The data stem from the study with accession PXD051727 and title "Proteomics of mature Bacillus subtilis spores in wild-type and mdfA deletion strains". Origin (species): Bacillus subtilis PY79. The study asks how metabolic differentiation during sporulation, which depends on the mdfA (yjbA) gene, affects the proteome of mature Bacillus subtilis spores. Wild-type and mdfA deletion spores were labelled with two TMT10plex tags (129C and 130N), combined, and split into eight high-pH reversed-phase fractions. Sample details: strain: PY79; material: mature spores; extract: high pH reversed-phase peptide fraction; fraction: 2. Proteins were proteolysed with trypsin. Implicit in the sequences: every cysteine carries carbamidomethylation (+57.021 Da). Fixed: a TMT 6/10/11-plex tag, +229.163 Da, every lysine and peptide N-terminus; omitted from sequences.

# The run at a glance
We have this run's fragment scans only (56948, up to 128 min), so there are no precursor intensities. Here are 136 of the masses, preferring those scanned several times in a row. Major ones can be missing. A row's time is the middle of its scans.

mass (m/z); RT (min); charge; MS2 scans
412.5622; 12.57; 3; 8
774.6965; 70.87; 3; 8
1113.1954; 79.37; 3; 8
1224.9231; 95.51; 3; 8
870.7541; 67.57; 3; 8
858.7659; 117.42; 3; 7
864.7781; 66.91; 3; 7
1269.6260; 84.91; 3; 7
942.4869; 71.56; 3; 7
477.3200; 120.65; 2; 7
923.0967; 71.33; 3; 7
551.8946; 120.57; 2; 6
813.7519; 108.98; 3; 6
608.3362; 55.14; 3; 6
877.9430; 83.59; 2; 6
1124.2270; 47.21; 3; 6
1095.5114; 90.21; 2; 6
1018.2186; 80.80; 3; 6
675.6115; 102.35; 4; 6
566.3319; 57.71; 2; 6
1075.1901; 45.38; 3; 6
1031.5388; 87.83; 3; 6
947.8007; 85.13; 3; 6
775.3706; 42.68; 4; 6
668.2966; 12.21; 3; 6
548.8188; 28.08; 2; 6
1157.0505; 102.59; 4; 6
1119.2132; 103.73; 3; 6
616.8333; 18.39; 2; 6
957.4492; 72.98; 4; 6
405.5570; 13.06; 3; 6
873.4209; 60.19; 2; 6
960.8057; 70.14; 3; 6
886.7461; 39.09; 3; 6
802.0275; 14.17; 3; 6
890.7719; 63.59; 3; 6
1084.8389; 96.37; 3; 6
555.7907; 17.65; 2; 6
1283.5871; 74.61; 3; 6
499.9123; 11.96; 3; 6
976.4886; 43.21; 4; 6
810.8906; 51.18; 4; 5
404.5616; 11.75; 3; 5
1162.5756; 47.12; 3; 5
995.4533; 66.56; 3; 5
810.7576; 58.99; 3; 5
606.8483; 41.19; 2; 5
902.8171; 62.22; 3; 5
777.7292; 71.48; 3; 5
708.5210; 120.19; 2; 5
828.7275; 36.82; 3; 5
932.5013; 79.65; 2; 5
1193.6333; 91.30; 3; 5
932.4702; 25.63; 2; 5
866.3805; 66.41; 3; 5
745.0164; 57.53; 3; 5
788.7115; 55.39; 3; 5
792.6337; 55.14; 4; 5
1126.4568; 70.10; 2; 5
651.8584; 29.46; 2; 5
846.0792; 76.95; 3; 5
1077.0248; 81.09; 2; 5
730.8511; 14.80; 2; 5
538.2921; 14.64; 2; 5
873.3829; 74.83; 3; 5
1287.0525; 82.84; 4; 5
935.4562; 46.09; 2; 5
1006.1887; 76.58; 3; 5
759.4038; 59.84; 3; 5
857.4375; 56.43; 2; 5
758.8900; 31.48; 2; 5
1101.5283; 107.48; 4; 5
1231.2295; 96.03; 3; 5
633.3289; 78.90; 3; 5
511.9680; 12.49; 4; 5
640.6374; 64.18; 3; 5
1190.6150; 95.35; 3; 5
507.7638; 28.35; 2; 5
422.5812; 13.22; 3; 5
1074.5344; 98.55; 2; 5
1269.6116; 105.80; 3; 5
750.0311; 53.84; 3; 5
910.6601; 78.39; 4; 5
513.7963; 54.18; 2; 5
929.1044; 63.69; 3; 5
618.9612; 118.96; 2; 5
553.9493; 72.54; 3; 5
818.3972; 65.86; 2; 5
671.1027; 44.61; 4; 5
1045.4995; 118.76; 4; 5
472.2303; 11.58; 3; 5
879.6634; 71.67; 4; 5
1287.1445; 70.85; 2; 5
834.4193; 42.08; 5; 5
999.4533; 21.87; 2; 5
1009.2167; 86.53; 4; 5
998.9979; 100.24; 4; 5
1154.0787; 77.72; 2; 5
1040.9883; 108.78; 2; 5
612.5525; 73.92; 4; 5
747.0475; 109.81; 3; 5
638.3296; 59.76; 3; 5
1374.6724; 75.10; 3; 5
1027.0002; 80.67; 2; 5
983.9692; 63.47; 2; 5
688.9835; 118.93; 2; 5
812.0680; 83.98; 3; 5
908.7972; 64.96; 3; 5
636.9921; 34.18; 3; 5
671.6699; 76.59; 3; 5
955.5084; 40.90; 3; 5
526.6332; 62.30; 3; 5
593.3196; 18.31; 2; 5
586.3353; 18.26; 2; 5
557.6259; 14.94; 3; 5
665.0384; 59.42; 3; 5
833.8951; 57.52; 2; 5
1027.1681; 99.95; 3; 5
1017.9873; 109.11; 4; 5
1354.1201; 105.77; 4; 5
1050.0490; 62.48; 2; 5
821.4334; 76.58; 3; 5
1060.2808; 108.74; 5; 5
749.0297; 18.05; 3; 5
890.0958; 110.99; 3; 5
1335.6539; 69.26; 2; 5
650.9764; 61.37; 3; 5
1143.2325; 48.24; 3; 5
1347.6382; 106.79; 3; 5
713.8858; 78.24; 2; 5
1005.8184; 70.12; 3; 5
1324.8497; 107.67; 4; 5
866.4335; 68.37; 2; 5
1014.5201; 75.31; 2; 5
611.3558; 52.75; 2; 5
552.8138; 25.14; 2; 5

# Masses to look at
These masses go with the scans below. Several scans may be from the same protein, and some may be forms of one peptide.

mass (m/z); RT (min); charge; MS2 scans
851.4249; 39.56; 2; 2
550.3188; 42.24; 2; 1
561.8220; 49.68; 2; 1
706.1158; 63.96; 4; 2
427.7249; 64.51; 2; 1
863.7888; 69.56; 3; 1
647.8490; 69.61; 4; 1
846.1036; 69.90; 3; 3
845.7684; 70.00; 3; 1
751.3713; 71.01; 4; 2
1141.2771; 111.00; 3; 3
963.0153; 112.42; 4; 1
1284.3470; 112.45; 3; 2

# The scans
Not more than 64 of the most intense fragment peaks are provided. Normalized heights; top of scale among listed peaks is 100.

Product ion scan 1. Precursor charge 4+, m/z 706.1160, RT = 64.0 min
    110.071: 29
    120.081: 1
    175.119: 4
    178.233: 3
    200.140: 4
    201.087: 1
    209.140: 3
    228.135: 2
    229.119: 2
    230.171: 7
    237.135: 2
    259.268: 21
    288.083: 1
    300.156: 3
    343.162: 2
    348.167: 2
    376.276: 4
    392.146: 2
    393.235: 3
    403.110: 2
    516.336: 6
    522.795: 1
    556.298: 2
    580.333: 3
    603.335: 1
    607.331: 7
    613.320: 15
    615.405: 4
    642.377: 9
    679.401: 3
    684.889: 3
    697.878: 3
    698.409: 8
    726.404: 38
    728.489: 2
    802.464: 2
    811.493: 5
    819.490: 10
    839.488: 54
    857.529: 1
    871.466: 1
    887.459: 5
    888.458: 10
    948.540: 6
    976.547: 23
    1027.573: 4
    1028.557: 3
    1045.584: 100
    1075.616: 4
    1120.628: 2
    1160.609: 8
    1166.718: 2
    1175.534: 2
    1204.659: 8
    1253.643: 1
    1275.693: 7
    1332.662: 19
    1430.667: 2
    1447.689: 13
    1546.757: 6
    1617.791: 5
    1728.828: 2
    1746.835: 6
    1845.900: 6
What each peak is:
  110.071 immonium H
  175.119 y1
  201.087 EA internal
  209.140 HV-28 internal
  229.119 VE internal
  230.171 whole tag
  237.135 HV internal
  288.083 N(deam)GD internal
  300.156 VEA internal
  343.162 AVN(deam)G internal
  393.235 b1
  403.110 N(deam)GDD internal
  516.336 SAK internal
  556.298 b2
  613.320 b3
  698.409 a4
  726.404 b4
  802.464 y5-17
  811.493 a5
  819.490 y5
  839.488 b5
  948.540 y6
  976.547 b6
  1027.573 y7-18
  1028.557 y7-17
  1045.584 y7
  1075.616 b7
  1160.609 y8
  1204.659 b8
  1275.693 b9
  1332.662 y10
  1430.667 y11-17
  1447.689 y11
  1546.757 y12
  1617.791 y13
  1728.828 y14-18
  1746.835 y14
  1845.900 y15
Assignment: YYGLLHVEAVN(deam)GDDPESAKER 99%

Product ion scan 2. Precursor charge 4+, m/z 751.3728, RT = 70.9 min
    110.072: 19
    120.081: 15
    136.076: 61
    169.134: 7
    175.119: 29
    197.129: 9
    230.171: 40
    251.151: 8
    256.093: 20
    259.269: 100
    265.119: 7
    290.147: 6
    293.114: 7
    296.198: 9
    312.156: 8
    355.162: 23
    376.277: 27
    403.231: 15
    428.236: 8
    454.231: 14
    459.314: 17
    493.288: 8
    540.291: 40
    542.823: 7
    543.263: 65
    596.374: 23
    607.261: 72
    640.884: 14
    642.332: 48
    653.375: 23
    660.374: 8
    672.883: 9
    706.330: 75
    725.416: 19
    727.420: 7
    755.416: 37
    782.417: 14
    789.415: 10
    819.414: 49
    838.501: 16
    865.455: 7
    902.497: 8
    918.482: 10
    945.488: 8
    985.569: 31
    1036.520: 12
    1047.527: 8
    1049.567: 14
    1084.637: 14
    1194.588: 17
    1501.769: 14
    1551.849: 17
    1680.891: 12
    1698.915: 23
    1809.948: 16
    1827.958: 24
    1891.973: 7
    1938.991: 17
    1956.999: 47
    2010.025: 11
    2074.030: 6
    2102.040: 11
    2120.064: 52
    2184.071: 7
What each peak is:
  110.072 immonium H
  120.081 immonium F
  136.076 immonium Y
  175.119 y1
  230.171 whole tag
  290.147 y2
  403.231 y3
  428.236 b2-64
  540.291 y4
  543.263 b3-64
  607.261 b3
  642.332 b4-64
  653.375 y5
  706.330 b4
  755.416 b5-64
  782.417 y6
  819.414 b5
  865.455 y7-64
  918.482 b6-64
  1036.520 y9-64
  1047.527 b7-64
  1194.588 y11-64
  1551.849 y12-64
  1680.891 b10-64
  1698.915 y13-64
  1827.958 y14-64
  1891.973 y14
  1956.999 y15-64
  2010.025 b14-64
  2074.030 b14
  2120.064 y16-64
  2184.071 y16
Assignment: M(ox)DDVIYEEFKGTGNM(ox)ELHLDR 99%

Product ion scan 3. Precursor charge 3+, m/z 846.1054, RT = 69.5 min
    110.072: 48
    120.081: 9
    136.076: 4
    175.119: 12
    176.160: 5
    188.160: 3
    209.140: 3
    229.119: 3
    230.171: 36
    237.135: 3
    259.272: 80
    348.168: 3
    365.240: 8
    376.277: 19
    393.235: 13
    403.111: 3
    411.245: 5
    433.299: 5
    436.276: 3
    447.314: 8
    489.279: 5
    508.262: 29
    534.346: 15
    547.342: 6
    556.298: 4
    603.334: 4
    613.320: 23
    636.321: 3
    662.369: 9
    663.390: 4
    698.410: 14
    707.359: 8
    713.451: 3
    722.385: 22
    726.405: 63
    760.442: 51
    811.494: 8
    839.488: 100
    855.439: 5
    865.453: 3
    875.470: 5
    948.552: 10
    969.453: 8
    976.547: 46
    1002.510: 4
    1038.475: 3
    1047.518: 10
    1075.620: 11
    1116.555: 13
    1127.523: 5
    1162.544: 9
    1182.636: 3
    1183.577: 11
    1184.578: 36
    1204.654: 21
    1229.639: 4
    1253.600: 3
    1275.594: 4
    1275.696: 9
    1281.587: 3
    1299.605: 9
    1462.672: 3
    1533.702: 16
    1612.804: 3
Relative to scan 1, the neutral mass is about 285.14 Da lighter. The peaks in common include that scan's b2, b3, b4, b5, b6, b7, b8 and b9. Shifted by that mass: scan 1's y5 to 534.346 (y3 here), y6 to 663.390 (y4 here), y7 to 760.442 (y5 here), y8 to 875.470 (y6 here), y10 to 1047.518 (y8 here).
What each peak is:
  110.072 immonium H
  136.076 immonium Y
  209.140 HV-28 internal
  229.119 VE internal
  230.171 whole tag
  237.135 HV internal
  365.240 a1
  376.277 y1
  393.235 b1
  403.111 N(deam)GDD internal
  447.314 y2
  534.346 y3
  556.298 b2
  613.320 b3
  663.390 y4
  698.410 a4
  726.405 b4
  760.442 y5
  811.494 a5
  839.488 b5
  875.470 y6
  948.552 a6
  976.547 b6
  1047.518 y8
  1075.620 b7
  1162.544 y9
  1204.654 b8
  1275.696 b9
Assignment: YYGLLHVEAVN(deam)GDDPESAK 90%

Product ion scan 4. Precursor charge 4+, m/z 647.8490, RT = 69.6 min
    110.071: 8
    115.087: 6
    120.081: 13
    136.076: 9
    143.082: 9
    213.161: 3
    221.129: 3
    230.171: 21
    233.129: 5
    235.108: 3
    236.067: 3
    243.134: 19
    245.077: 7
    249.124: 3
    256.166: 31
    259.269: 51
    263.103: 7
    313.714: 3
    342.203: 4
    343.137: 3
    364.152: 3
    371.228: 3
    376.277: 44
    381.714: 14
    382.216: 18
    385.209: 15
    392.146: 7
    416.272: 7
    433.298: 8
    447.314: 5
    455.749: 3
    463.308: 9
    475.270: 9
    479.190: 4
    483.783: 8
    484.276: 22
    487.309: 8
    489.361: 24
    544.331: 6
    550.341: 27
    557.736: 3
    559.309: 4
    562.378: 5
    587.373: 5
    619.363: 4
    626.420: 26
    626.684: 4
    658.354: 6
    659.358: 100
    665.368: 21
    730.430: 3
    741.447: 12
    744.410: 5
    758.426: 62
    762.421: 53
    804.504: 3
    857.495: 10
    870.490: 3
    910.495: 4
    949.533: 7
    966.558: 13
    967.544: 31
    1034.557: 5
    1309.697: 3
What each peak is:
  110.071 immonium H
  120.081 immonium F
  221.129 TF-28 internal
  230.171 whole tag
  235.108 FD-28 internal
  245.077 DE internal
  249.124 TF internal
  263.103 FD internal
  313.714 y3^2
  364.152 TFD internal
  376.277 y1
  392.146 FDE internal
  416.272 b2
  475.270 y6-17^2
  483.783 y6^2
  487.309 b3
  489.361 y2
  544.331 b4
  626.420 y3
  659.358 b5
  730.430 a6
  758.426 b6
  857.495 b7
  949.533 y6-17
  966.558 y6
  1309.697 y9
Assignment: SVAGDVVSSTFDEVPENHIK 99%

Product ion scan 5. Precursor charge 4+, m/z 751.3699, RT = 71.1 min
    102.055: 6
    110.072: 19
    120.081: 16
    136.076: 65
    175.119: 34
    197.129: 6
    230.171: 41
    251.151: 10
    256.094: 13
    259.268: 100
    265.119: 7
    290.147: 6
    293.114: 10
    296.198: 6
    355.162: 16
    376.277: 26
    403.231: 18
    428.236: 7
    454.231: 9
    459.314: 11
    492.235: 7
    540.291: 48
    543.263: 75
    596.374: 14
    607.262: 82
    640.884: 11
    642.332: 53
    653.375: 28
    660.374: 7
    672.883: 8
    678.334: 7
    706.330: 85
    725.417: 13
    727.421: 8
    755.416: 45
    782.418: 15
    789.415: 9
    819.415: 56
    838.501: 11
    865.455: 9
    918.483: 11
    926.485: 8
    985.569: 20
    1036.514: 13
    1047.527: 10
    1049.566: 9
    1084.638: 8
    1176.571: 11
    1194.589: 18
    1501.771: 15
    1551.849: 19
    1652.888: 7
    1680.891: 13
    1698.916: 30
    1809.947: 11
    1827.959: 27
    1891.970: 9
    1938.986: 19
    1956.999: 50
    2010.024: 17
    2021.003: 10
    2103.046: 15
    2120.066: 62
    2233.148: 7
Same precursor as scan 2 and at about the same time. Shared peaks include that scan's b5, y1, y2, y3, y4, y5, y6 and y14.
What each peak is:
  102.055 immonium E
  110.072 immonium H
  120.081 immonium F
  136.076 immonium Y
  175.119 y1
  230.171 whole tag
  290.147 y2
  403.231 y3
  428.236 b2-64
  492.235 b2
  540.291 y4
  543.263 b3-64
  607.262 b3
  642.332 b4-64
  653.375 y5
  678.334 a4
  706.330 b4
  755.416 b5-64
  782.418 y6
  819.415 b5
  865.455 y7-64
  918.483 b6-64
  1036.514 y9-64
  1047.527 b7-64
  1176.571 b8-64
  1194.589 y11-64
  1551.849 y12-64
  1680.891 b10-64
  1698.916 y13-64
  1827.959 y14-64
  1891.970 y14
  1956.999 y15-64
  2010.024 b14-64
  2021.003 y15
  2120.066 y16-64
  2233.148 y17-64
Assignment: M(ox)DDVIYEEFKGTGNM(ox)ELHLDR 99%

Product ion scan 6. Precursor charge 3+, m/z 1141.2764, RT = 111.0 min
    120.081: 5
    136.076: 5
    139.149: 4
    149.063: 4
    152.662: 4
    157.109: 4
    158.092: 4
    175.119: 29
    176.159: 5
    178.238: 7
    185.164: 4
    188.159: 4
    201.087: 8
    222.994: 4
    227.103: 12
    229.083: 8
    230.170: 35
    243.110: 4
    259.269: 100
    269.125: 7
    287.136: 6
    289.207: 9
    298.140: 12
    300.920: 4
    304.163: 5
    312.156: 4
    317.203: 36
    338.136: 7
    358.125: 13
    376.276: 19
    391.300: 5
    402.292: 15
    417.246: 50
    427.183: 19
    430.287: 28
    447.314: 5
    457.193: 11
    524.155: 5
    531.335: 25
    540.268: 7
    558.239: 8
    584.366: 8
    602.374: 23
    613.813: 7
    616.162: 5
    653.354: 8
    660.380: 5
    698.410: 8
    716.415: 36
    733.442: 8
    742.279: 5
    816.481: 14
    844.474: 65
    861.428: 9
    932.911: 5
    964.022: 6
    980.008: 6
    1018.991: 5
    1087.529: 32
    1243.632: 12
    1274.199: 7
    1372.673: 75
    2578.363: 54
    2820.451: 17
What each peak is:
  157.109 y1-18
  158.092 y1-17
  175.119 y1
  201.087 EA internal
  227.103 PE internal
  230.170 whole tag
  243.110 NQ internal
  287.136 y2-17
  289.207 a1
  298.140 PEA internal
  304.163 y2
  317.203 b1
  402.292 a2
  417.246 y3
  427.183 PEAE internal
  430.287 b2
  531.335 b3
  540.268 PEAEL internal
  584.366 b4-18
  602.374 b4
  653.354 PEAELI internal
  698.410 b5-18
  716.415 b5
  816.481 a6
  844.474 b6
  861.428 y7
  1087.529 y9
  1243.632 y10
  1372.673 y11
  2578.363 y22
  2820.451 y24
Assignment: SITANQPEAELIVLLIDERPEEVTDIER 90%

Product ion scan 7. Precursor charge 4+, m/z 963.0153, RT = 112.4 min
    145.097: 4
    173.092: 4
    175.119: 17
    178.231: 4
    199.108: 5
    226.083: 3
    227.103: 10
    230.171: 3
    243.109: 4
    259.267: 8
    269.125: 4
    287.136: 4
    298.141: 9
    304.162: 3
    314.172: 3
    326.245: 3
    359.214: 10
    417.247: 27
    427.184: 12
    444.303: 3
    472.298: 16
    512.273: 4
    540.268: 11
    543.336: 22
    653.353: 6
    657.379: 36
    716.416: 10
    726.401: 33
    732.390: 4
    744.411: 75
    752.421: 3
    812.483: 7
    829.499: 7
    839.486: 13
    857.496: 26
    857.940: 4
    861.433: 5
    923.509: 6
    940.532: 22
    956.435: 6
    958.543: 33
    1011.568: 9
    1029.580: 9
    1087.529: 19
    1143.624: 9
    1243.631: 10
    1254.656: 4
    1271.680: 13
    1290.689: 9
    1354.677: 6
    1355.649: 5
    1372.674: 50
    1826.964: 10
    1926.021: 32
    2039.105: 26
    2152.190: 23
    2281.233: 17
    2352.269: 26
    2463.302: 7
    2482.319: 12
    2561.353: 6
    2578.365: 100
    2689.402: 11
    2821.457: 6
Relative to scan 6, this peptide measures about 427.22 Da heavier. The peaks in common include scan 6's y1, y2, y3, y7, y9, y10, y11 and y22. Moved by the same mass: scan 6's b1 to 744.411 (b5 here), b2 to 857.496 (b6 here), b3 to 958.543 (b7 here), b4 to 1029.580 (b8 here), b5 to 1143.624 (b9 here).
What each peak is:
  145.097 TA-28 internal
  173.092 TA internal
  175.119 y1
  199.108 PE-28 internal
  227.103 PE internal
  230.171 whole tag
  243.109 NQ internal
  287.136 y2-17
  298.141 PEA internal
  304.162 y2
  314.172 AEL internal
  326.245 LIV internal
  359.214 b1
  417.247 y3
  427.184 PEAE internal
  444.303 a2
  472.298 b2
  540.268 PEAEL internal
  543.336 b3
  653.353 PEAELI internal
  657.379 b4
  716.416 a5
  726.401 b5-18
  732.390 y6
  744.411 b5
  829.499 a6
  839.486 b6-18
  857.496 b6
  861.433 y7
  940.532 b7-18
  958.543 b7
  1011.568 b8-18
  1029.580 b8
  1087.529 y9
  1143.624 b9
  1243.631 y10
  1254.656 b10-17
  1271.680 b10
  1355.649 y11-17
  1372.674 y11
  1826.964 y15
  1926.021 y16
  2039.105 y17
  2152.190 y18
  2281.233 y19
  2352.269 y20
  2463.302 y21-18
  2561.353 y22-17
  2578.365 y22
  2689.402 y23-17
Assignment: EIANSITANQPEAELIVLLIDERPEEVTDIER 99%

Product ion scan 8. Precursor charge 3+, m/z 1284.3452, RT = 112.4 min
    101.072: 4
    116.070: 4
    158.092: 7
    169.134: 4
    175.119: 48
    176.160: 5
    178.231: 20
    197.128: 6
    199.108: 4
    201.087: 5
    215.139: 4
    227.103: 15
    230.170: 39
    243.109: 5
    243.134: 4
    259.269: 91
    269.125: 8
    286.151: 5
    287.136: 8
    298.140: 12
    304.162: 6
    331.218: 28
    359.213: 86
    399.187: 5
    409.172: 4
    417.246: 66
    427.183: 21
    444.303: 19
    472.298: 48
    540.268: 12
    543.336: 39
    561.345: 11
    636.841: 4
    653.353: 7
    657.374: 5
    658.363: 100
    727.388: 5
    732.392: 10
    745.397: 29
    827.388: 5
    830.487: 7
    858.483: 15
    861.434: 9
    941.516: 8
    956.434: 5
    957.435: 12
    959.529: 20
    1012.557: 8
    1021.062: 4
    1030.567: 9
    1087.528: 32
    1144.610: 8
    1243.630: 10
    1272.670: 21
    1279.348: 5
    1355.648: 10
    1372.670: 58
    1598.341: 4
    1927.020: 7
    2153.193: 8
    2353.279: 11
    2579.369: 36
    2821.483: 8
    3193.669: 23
What each peak is:
  101.072 immonium Q
  158.092 y1-17
  175.119 y1
  197.128 IT-18 internal
  199.108 PE-28 internal
  201.087 EA internal
  215.139 IT internal
  227.103 PE internal
  230.170 whole tag
  243.109 NQ internal
  243.134 EL internal
  286.151 y2-18
  287.136 y2-17
  298.140 PEA internal
  304.162 y2
  331.218 a1
  359.213 b1
  417.246 y3
  427.183 PEAE internal
  444.303 a2
  472.298 b2
  540.268 PEAEL internal
  543.336 b3
  653.353 PEAELI internal
  658.363 b4
  727.388 b5-18
  732.392 y6
  745.397 b5
  830.487 a6
  858.483 b6
  861.434 y7
  941.516 b7-18
  959.529 b7
  1012.557 b8-18
  1030.567 b8
  1087.528 y9
  1144.610 b9
  1243.630 y10
  1272.670 b10
  1355.648 y11-17
  1372.670 y11
Assignment: EIAN(deam)SITANQPEAELIVLLIDERPEEVTDIER picked at isotope +1 90%

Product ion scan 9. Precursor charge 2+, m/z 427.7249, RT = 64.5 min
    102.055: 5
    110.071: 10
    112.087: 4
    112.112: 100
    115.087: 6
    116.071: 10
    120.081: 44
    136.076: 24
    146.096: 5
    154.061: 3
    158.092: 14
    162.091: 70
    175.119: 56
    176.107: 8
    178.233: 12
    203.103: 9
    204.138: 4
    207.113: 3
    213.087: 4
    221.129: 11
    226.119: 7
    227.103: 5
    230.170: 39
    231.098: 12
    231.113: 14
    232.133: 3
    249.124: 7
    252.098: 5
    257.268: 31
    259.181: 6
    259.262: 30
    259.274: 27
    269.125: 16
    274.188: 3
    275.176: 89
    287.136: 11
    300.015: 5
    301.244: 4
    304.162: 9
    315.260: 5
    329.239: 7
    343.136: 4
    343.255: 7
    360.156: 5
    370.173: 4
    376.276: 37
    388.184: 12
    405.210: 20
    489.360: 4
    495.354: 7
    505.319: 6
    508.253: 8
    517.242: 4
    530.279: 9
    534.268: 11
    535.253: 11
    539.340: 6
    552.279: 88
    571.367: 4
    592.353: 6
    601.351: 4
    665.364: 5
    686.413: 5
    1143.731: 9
What each peak is: none
Assignment: unidentified

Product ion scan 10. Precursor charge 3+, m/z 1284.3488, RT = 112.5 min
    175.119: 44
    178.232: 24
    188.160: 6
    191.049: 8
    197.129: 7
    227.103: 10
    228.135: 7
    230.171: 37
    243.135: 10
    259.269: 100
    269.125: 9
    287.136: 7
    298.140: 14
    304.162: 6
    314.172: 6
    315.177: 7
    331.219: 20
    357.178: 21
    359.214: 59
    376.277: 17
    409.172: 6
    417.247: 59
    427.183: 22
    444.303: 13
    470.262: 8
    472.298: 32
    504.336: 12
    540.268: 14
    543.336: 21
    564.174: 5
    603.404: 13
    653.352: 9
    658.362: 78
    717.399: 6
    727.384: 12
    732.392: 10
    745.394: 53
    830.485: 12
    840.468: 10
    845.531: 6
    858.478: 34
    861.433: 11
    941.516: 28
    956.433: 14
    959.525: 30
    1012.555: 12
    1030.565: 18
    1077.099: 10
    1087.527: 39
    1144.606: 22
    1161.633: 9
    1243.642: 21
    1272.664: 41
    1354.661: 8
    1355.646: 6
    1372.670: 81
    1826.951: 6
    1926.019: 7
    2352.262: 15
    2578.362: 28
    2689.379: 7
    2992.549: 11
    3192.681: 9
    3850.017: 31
What each peak is:
  175.119 y1
  227.103 PE internal
  230.171 whole tag
  243.135 EL internal
  287.136 y2-17
  298.140 PEA internal
  304.162 y2
  314.172 AEL internal
  331.219 a1
  359.214 b1
  417.247 y3
  427.183 PEAE internal
  444.303 a2
  472.298 b2
  540.268 PEAEL internal
  543.336 b3
  653.352 PEAELI internal
  658.362 b4
  717.399 a5
  727.384 b5-18
  732.392 y6
  745.394 b5
  830.485 a6
  840.468 b6-18
  858.478 b6
  861.433 y7
  941.516 b7-18
  959.525 b7
  1012.555 b8-18
  1030.565 b8
  1087.527 y9
  1144.606 b9
  1272.664 b10
  1354.661 y11-18
  1355.646 y11-17
  1372.670 y11
  1826.951 y15
  1926.019 y16
  2352.262 y20
  2578.362 y22
  2689.379 y23-17
  2992.549 y26
  3192.681 y28
  3850.017 prec
Assignment: EIAN(deam)SITANQPEAELIVLLIDERPEEVTDIER picked at isotope +1 90%

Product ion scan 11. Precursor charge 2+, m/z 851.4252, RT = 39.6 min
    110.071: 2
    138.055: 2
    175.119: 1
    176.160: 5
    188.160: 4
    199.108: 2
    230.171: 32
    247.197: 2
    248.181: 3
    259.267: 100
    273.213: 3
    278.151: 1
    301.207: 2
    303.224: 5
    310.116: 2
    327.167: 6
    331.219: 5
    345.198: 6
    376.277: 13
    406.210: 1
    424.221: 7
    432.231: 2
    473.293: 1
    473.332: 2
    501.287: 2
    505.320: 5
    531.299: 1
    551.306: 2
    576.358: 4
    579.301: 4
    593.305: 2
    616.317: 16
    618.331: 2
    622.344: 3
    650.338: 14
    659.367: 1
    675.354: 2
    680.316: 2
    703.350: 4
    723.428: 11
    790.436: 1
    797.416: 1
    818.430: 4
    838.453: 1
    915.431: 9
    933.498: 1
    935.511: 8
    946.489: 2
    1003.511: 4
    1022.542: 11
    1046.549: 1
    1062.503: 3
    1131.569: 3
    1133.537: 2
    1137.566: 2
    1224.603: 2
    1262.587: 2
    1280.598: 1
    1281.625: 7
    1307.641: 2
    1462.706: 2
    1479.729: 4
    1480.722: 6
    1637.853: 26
What each peak is:
  230.171 whole tag
  303.224 a1
  331.219 b1
  376.277 y1
  501.287 b3-64
  505.320 y2
  576.358 y3
  616.317 b4-64
  680.316 b4
  703.350 b5-64
  723.428 y4
  838.453 y5
  915.431 b7-64
  935.511 y6
  1022.542 y7
  1062.503 b8-64
  1133.537 b9-64
  1137.566 y8
  1224.603 y9
  1262.587 b10-64
  1307.641 y10-64
Assignment: TM(ox)SDSPDFAEK 99%

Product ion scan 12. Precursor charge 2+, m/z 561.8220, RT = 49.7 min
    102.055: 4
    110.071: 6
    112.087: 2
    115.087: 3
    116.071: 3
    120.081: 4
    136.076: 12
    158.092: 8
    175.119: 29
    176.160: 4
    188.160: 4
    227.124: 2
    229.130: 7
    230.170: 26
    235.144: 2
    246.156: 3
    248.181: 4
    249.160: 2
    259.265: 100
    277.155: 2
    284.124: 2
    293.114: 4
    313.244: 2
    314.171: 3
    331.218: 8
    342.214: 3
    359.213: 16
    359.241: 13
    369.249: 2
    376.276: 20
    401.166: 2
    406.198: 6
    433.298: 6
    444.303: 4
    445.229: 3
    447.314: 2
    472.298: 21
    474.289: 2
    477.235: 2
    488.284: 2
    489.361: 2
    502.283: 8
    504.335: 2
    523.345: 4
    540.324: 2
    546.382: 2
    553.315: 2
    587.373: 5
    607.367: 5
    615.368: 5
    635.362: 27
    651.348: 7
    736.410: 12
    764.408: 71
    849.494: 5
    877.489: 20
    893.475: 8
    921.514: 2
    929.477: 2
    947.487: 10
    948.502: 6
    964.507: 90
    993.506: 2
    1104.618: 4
What each peak is:
  102.055 immonium E
  112.087 immonium R-17
  136.076 immonium Y
  158.092 y1-17
  175.119 y1
  229.130 y2-17
  230.170 whole tag
  246.156 y2
  314.171 ELA internal
  331.218 a1
  342.214 y3-17
  359.213 b1
  359.241 y3
  406.198 LYE internal
  444.303 a2
  472.298 b2
  477.235 YELA internal
  488.284 y4
  553.315 prec-17^2
  607.367 a3
  635.362 b3
  651.348 y5
  736.410 a4
  764.408 b4
  849.494 a5
  877.489 b5
Assignment: ELYELAR 99%

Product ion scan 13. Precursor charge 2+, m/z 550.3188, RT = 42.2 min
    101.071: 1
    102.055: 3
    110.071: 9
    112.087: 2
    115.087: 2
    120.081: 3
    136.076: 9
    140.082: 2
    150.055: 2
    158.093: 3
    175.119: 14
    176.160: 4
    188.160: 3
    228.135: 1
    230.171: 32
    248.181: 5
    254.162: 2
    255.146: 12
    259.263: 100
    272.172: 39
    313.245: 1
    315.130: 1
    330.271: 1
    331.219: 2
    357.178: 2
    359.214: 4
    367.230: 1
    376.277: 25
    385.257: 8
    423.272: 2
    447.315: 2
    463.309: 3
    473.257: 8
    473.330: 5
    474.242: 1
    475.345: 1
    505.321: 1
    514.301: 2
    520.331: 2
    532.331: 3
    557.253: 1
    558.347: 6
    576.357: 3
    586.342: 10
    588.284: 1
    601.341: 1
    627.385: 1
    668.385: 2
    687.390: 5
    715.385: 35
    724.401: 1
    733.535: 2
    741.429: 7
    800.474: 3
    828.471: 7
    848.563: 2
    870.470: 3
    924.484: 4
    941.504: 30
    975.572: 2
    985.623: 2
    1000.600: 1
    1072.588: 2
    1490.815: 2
What each peak is:
  102.055 immonium E
  112.087 immonium R-17
  158.093 y1-17
  175.119 y1
  230.171 whole tag
  254.162 y2-18
  255.146 y2-17
  272.172 y2
  331.219 a1
  357.178 NIE internal
  359.214 b1
  385.257 y3
  473.257 b2
  514.301 y4
  558.347 a3
  586.342 b3
  627.385 y5
  687.390 a4
  715.385 b4
  724.401 y6-17
  741.429 y6
  800.474 a5
  828.471 b5
Assignment: ENIEIPR 99%

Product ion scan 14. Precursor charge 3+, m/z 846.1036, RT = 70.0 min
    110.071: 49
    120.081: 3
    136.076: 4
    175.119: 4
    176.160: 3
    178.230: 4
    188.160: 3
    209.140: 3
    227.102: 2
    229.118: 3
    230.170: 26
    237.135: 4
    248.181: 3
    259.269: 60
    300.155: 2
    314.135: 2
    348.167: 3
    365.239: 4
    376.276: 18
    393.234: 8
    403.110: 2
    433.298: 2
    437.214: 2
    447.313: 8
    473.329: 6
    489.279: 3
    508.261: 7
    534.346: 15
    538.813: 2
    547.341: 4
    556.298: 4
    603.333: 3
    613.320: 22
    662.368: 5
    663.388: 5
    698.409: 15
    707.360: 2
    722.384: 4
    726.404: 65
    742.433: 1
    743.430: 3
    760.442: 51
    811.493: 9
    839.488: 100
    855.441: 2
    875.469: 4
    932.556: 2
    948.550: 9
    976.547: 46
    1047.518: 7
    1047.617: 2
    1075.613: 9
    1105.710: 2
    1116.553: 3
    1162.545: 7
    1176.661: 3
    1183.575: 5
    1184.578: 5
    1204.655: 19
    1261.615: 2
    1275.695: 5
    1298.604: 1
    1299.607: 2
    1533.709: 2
Same precursor as scan 3. The peaks in common include scan 3's y1, y2, y3, y4, y5, y6, y8 and y9.
What each peak is:
  110.071 immonium H
  136.076 immonium Y
  209.140 HV-28 internal
  227.102 PE internal
  229.118 VE internal
  230.170 whole tag
  237.135 HV internal
  300.155 VEA internal
  314.135 PES internal
  365.239 a1
  376.276 y1
  393.234 b1
  403.110 N(deam)GDD internal
  437.214 HVEA internal
  447.313 y2
  534.346 y3
  556.298 b2
  613.320 b3
  663.388 y4
  698.409 a4
  726.404 b4
  742.433 y5-18
  760.442 y5
  811.493 a5
  839.488 b5
  875.469 y6
  948.550 a6
  976.547 b6
  1047.518 y8
  1047.617 a7
  1075.613 b7
  1162.545 y9
  1176.661 a8
  1204.655 b8
  1261.615 y10
  1275.695 b9
Assignment: YYGLLHVEAVN(deam)GDDPESAK 99%

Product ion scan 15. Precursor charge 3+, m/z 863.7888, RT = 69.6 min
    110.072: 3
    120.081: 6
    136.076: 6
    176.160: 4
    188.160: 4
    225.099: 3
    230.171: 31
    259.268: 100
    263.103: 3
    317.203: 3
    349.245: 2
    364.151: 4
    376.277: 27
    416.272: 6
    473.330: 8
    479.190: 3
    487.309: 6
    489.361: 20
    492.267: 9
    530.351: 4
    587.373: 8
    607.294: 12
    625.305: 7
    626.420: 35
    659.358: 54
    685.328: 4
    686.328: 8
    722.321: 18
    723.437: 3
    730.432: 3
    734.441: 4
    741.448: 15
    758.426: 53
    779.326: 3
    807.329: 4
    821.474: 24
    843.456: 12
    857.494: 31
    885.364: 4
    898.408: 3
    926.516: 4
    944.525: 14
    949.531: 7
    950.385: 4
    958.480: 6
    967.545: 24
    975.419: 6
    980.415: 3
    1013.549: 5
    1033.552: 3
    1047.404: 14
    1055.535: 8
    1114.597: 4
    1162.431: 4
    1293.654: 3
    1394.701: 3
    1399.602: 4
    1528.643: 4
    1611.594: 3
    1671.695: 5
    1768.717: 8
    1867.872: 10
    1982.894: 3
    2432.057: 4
Compared with scan 4, the neutral mass is about 0.98 Da heavier. The peaks in common include that scan's b2, b3, b5, b6, b7, y1, y2 and y3. Shifted by that mass: scan 4's y6 to 967.545.
What each peak is:
  110.072 immonium H
  120.081 immonium F
  230.171 whole tag
  263.103 FD internal
  317.203 b1
  364.151 TFD internal
  376.277 y1
  416.272 b2
  479.190 PEN(deam)H internal
  487.309 b3
  489.361 y2
  626.420 y3
  659.358 b5
  723.437 y4-18
  730.432 a6
  741.448 y4
  758.426 b6
  857.494 b7
  926.516 b8-18
  944.525 b8
  949.531 y6-18
  967.545 y6
  1013.549 b9-18
  1114.597 b10-18
  1293.654 y9-17
  1394.701 b12
Assignment: SVAGDVVSSTFDEVPEN(deam)HIK 99%

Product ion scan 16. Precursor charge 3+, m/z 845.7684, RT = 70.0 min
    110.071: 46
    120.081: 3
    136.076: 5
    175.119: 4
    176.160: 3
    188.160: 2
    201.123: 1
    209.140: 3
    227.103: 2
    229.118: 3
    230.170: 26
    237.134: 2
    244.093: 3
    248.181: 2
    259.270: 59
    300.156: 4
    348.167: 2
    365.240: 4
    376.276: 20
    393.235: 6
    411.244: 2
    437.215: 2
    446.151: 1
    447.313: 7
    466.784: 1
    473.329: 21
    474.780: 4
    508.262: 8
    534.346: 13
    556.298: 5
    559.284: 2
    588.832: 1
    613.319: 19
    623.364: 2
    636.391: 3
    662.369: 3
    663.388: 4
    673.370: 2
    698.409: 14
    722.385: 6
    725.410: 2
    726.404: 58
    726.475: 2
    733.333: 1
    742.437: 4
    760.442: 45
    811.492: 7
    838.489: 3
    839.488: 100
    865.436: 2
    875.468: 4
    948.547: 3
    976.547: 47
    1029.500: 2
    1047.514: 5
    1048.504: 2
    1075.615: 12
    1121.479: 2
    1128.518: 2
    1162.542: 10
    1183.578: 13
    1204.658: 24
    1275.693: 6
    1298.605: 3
Relative to scan 14, the neutral mass is about 1.01 Da lighter. Shared peaks include that scan's b9, y1, y2, y3, y4, y5, y6 and y8.
What each peak is:
  110.071 immonium H
  136.076 immonium Y
  201.123 VE-28 internal
  209.140 HV-28 internal
  227.103 PE internal
  229.118 VE internal
  230.170 whole tag
  237.134 HV internal
  300.156 VEA internal
  365.240 a1
  376.276 y1
  393.235 b1
  437.215 HVEA internal
  447.313 y2
  534.346 y3
  556.298 b2
  613.319 b3
  663.388 y4
  698.409 a4
  726.404 b4
  742.437 y5-18
  760.442 y5
  811.492 a5
  839.488 b5
  875.468 y6
  948.547 a6
  976.547 b6
  1029.500 y8-18
  1047.514 y8
  1075.615 b7
  1204.658 b8
  1275.693 b9
Assignment: YYGLLHVEAVNGDDPESAK 90%

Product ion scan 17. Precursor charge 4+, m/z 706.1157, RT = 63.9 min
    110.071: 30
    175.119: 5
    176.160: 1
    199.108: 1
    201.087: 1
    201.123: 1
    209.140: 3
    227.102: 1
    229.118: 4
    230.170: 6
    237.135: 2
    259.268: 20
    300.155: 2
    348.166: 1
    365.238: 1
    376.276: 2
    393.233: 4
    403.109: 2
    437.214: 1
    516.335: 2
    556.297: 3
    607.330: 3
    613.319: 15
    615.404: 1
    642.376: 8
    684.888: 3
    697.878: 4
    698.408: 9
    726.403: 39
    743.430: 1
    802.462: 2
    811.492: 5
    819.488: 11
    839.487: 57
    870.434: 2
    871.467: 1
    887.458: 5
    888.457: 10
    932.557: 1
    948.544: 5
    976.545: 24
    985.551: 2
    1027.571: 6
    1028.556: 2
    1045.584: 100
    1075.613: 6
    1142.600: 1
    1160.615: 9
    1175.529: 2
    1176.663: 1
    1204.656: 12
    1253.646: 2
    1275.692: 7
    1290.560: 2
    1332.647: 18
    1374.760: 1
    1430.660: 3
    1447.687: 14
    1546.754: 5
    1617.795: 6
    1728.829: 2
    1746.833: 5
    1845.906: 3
The same precursor as scan 1 and at about the same time. The peaks in common include that scan's y7, y8, y10, y11, y12, y13, y14 and y15.
What each peak is:
  110.071 immonium H
  175.119 y1
  199.108 PE-28 internal
  201.087 EA internal
  201.123 VE-28 internal
  209.140 HV-28 internal
  227.102 PE internal
  229.118 VE internal
  230.170 whole tag
  237.135 HV internal
  300.155 VEA internal
  365.238 a1
  393.233 b1
  403.109 N(deam)GDD internal
  437.214 HVEA internal
  516.335 SAK internal
  556.297 b2
  613.319 b3
  698.408 a4
  726.403 b4
  802.462 y5-17
  811.492 a5
  819.488 y5
  839.487 b5
  871.467 PESAKE internal
  948.544 a6
  976.545 b6
  1027.571 y7-18
  1028.556 y7-17
  1045.584 y7
  1075.613 b7
  1142.600 y8-18
  1160.615 y8
  1176.663 a8
  1204.656 b8
  1275.692 b9
  1332.647 y10
  1374.760 b10
  1430.660 y11-17
  1447.687 y11
  1546.754 y12
  1617.795 y13
  1728.829 y14-18
  1746.833 y14
  1845.906 y15
Assignment: YYGLLHVEAVN(deam)GDDPESAKER 98%

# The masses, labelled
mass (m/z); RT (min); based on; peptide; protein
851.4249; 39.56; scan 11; TM(ox)SDSPDFAEK; rho
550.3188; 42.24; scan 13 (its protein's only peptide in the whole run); ENIEIPR; speH (rests on one peptide)
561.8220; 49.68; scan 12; ELYELAR; rho
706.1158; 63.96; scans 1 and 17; YYGLLHVEAVN(deam)GDDPESAKER; rho
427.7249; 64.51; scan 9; unlabelled; -
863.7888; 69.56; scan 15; SVAGDVVSSTFDEVPEN(deam)HIK; rho
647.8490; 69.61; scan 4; SVAGDVVSSTFDEVPENHIK; rho
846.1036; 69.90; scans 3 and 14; YYGLLHVEAVN(deam)GDDPESAK; rho
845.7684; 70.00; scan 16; YYGLLHVEAVNGDDPESAK; rho
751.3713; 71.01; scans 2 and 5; M(ox)DDVIYEEFKGTGNM(ox)ELHLDR; rho
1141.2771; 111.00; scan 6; SITANQPEAELIVLLIDERPEEVTDIER; rho
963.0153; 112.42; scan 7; EIANSITANQPEAELIVLLIDERPEEVTDIER; rho
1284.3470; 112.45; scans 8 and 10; EIAN(deam)SITANQPEAELIVLLIDERPEEVTDIER picked at isotope +1; rho

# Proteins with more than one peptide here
- Scans 1, 2, 3, 4, 5, 6, 7, 8, 10, 11, 12, 14, 15, 16 and 17: 8 peptides of Transcription termination factor Rho (rho, Q03222). These scans cover residues 16-22, 112-132, 189-240, 326-346 and 385-395 of its 427 residues.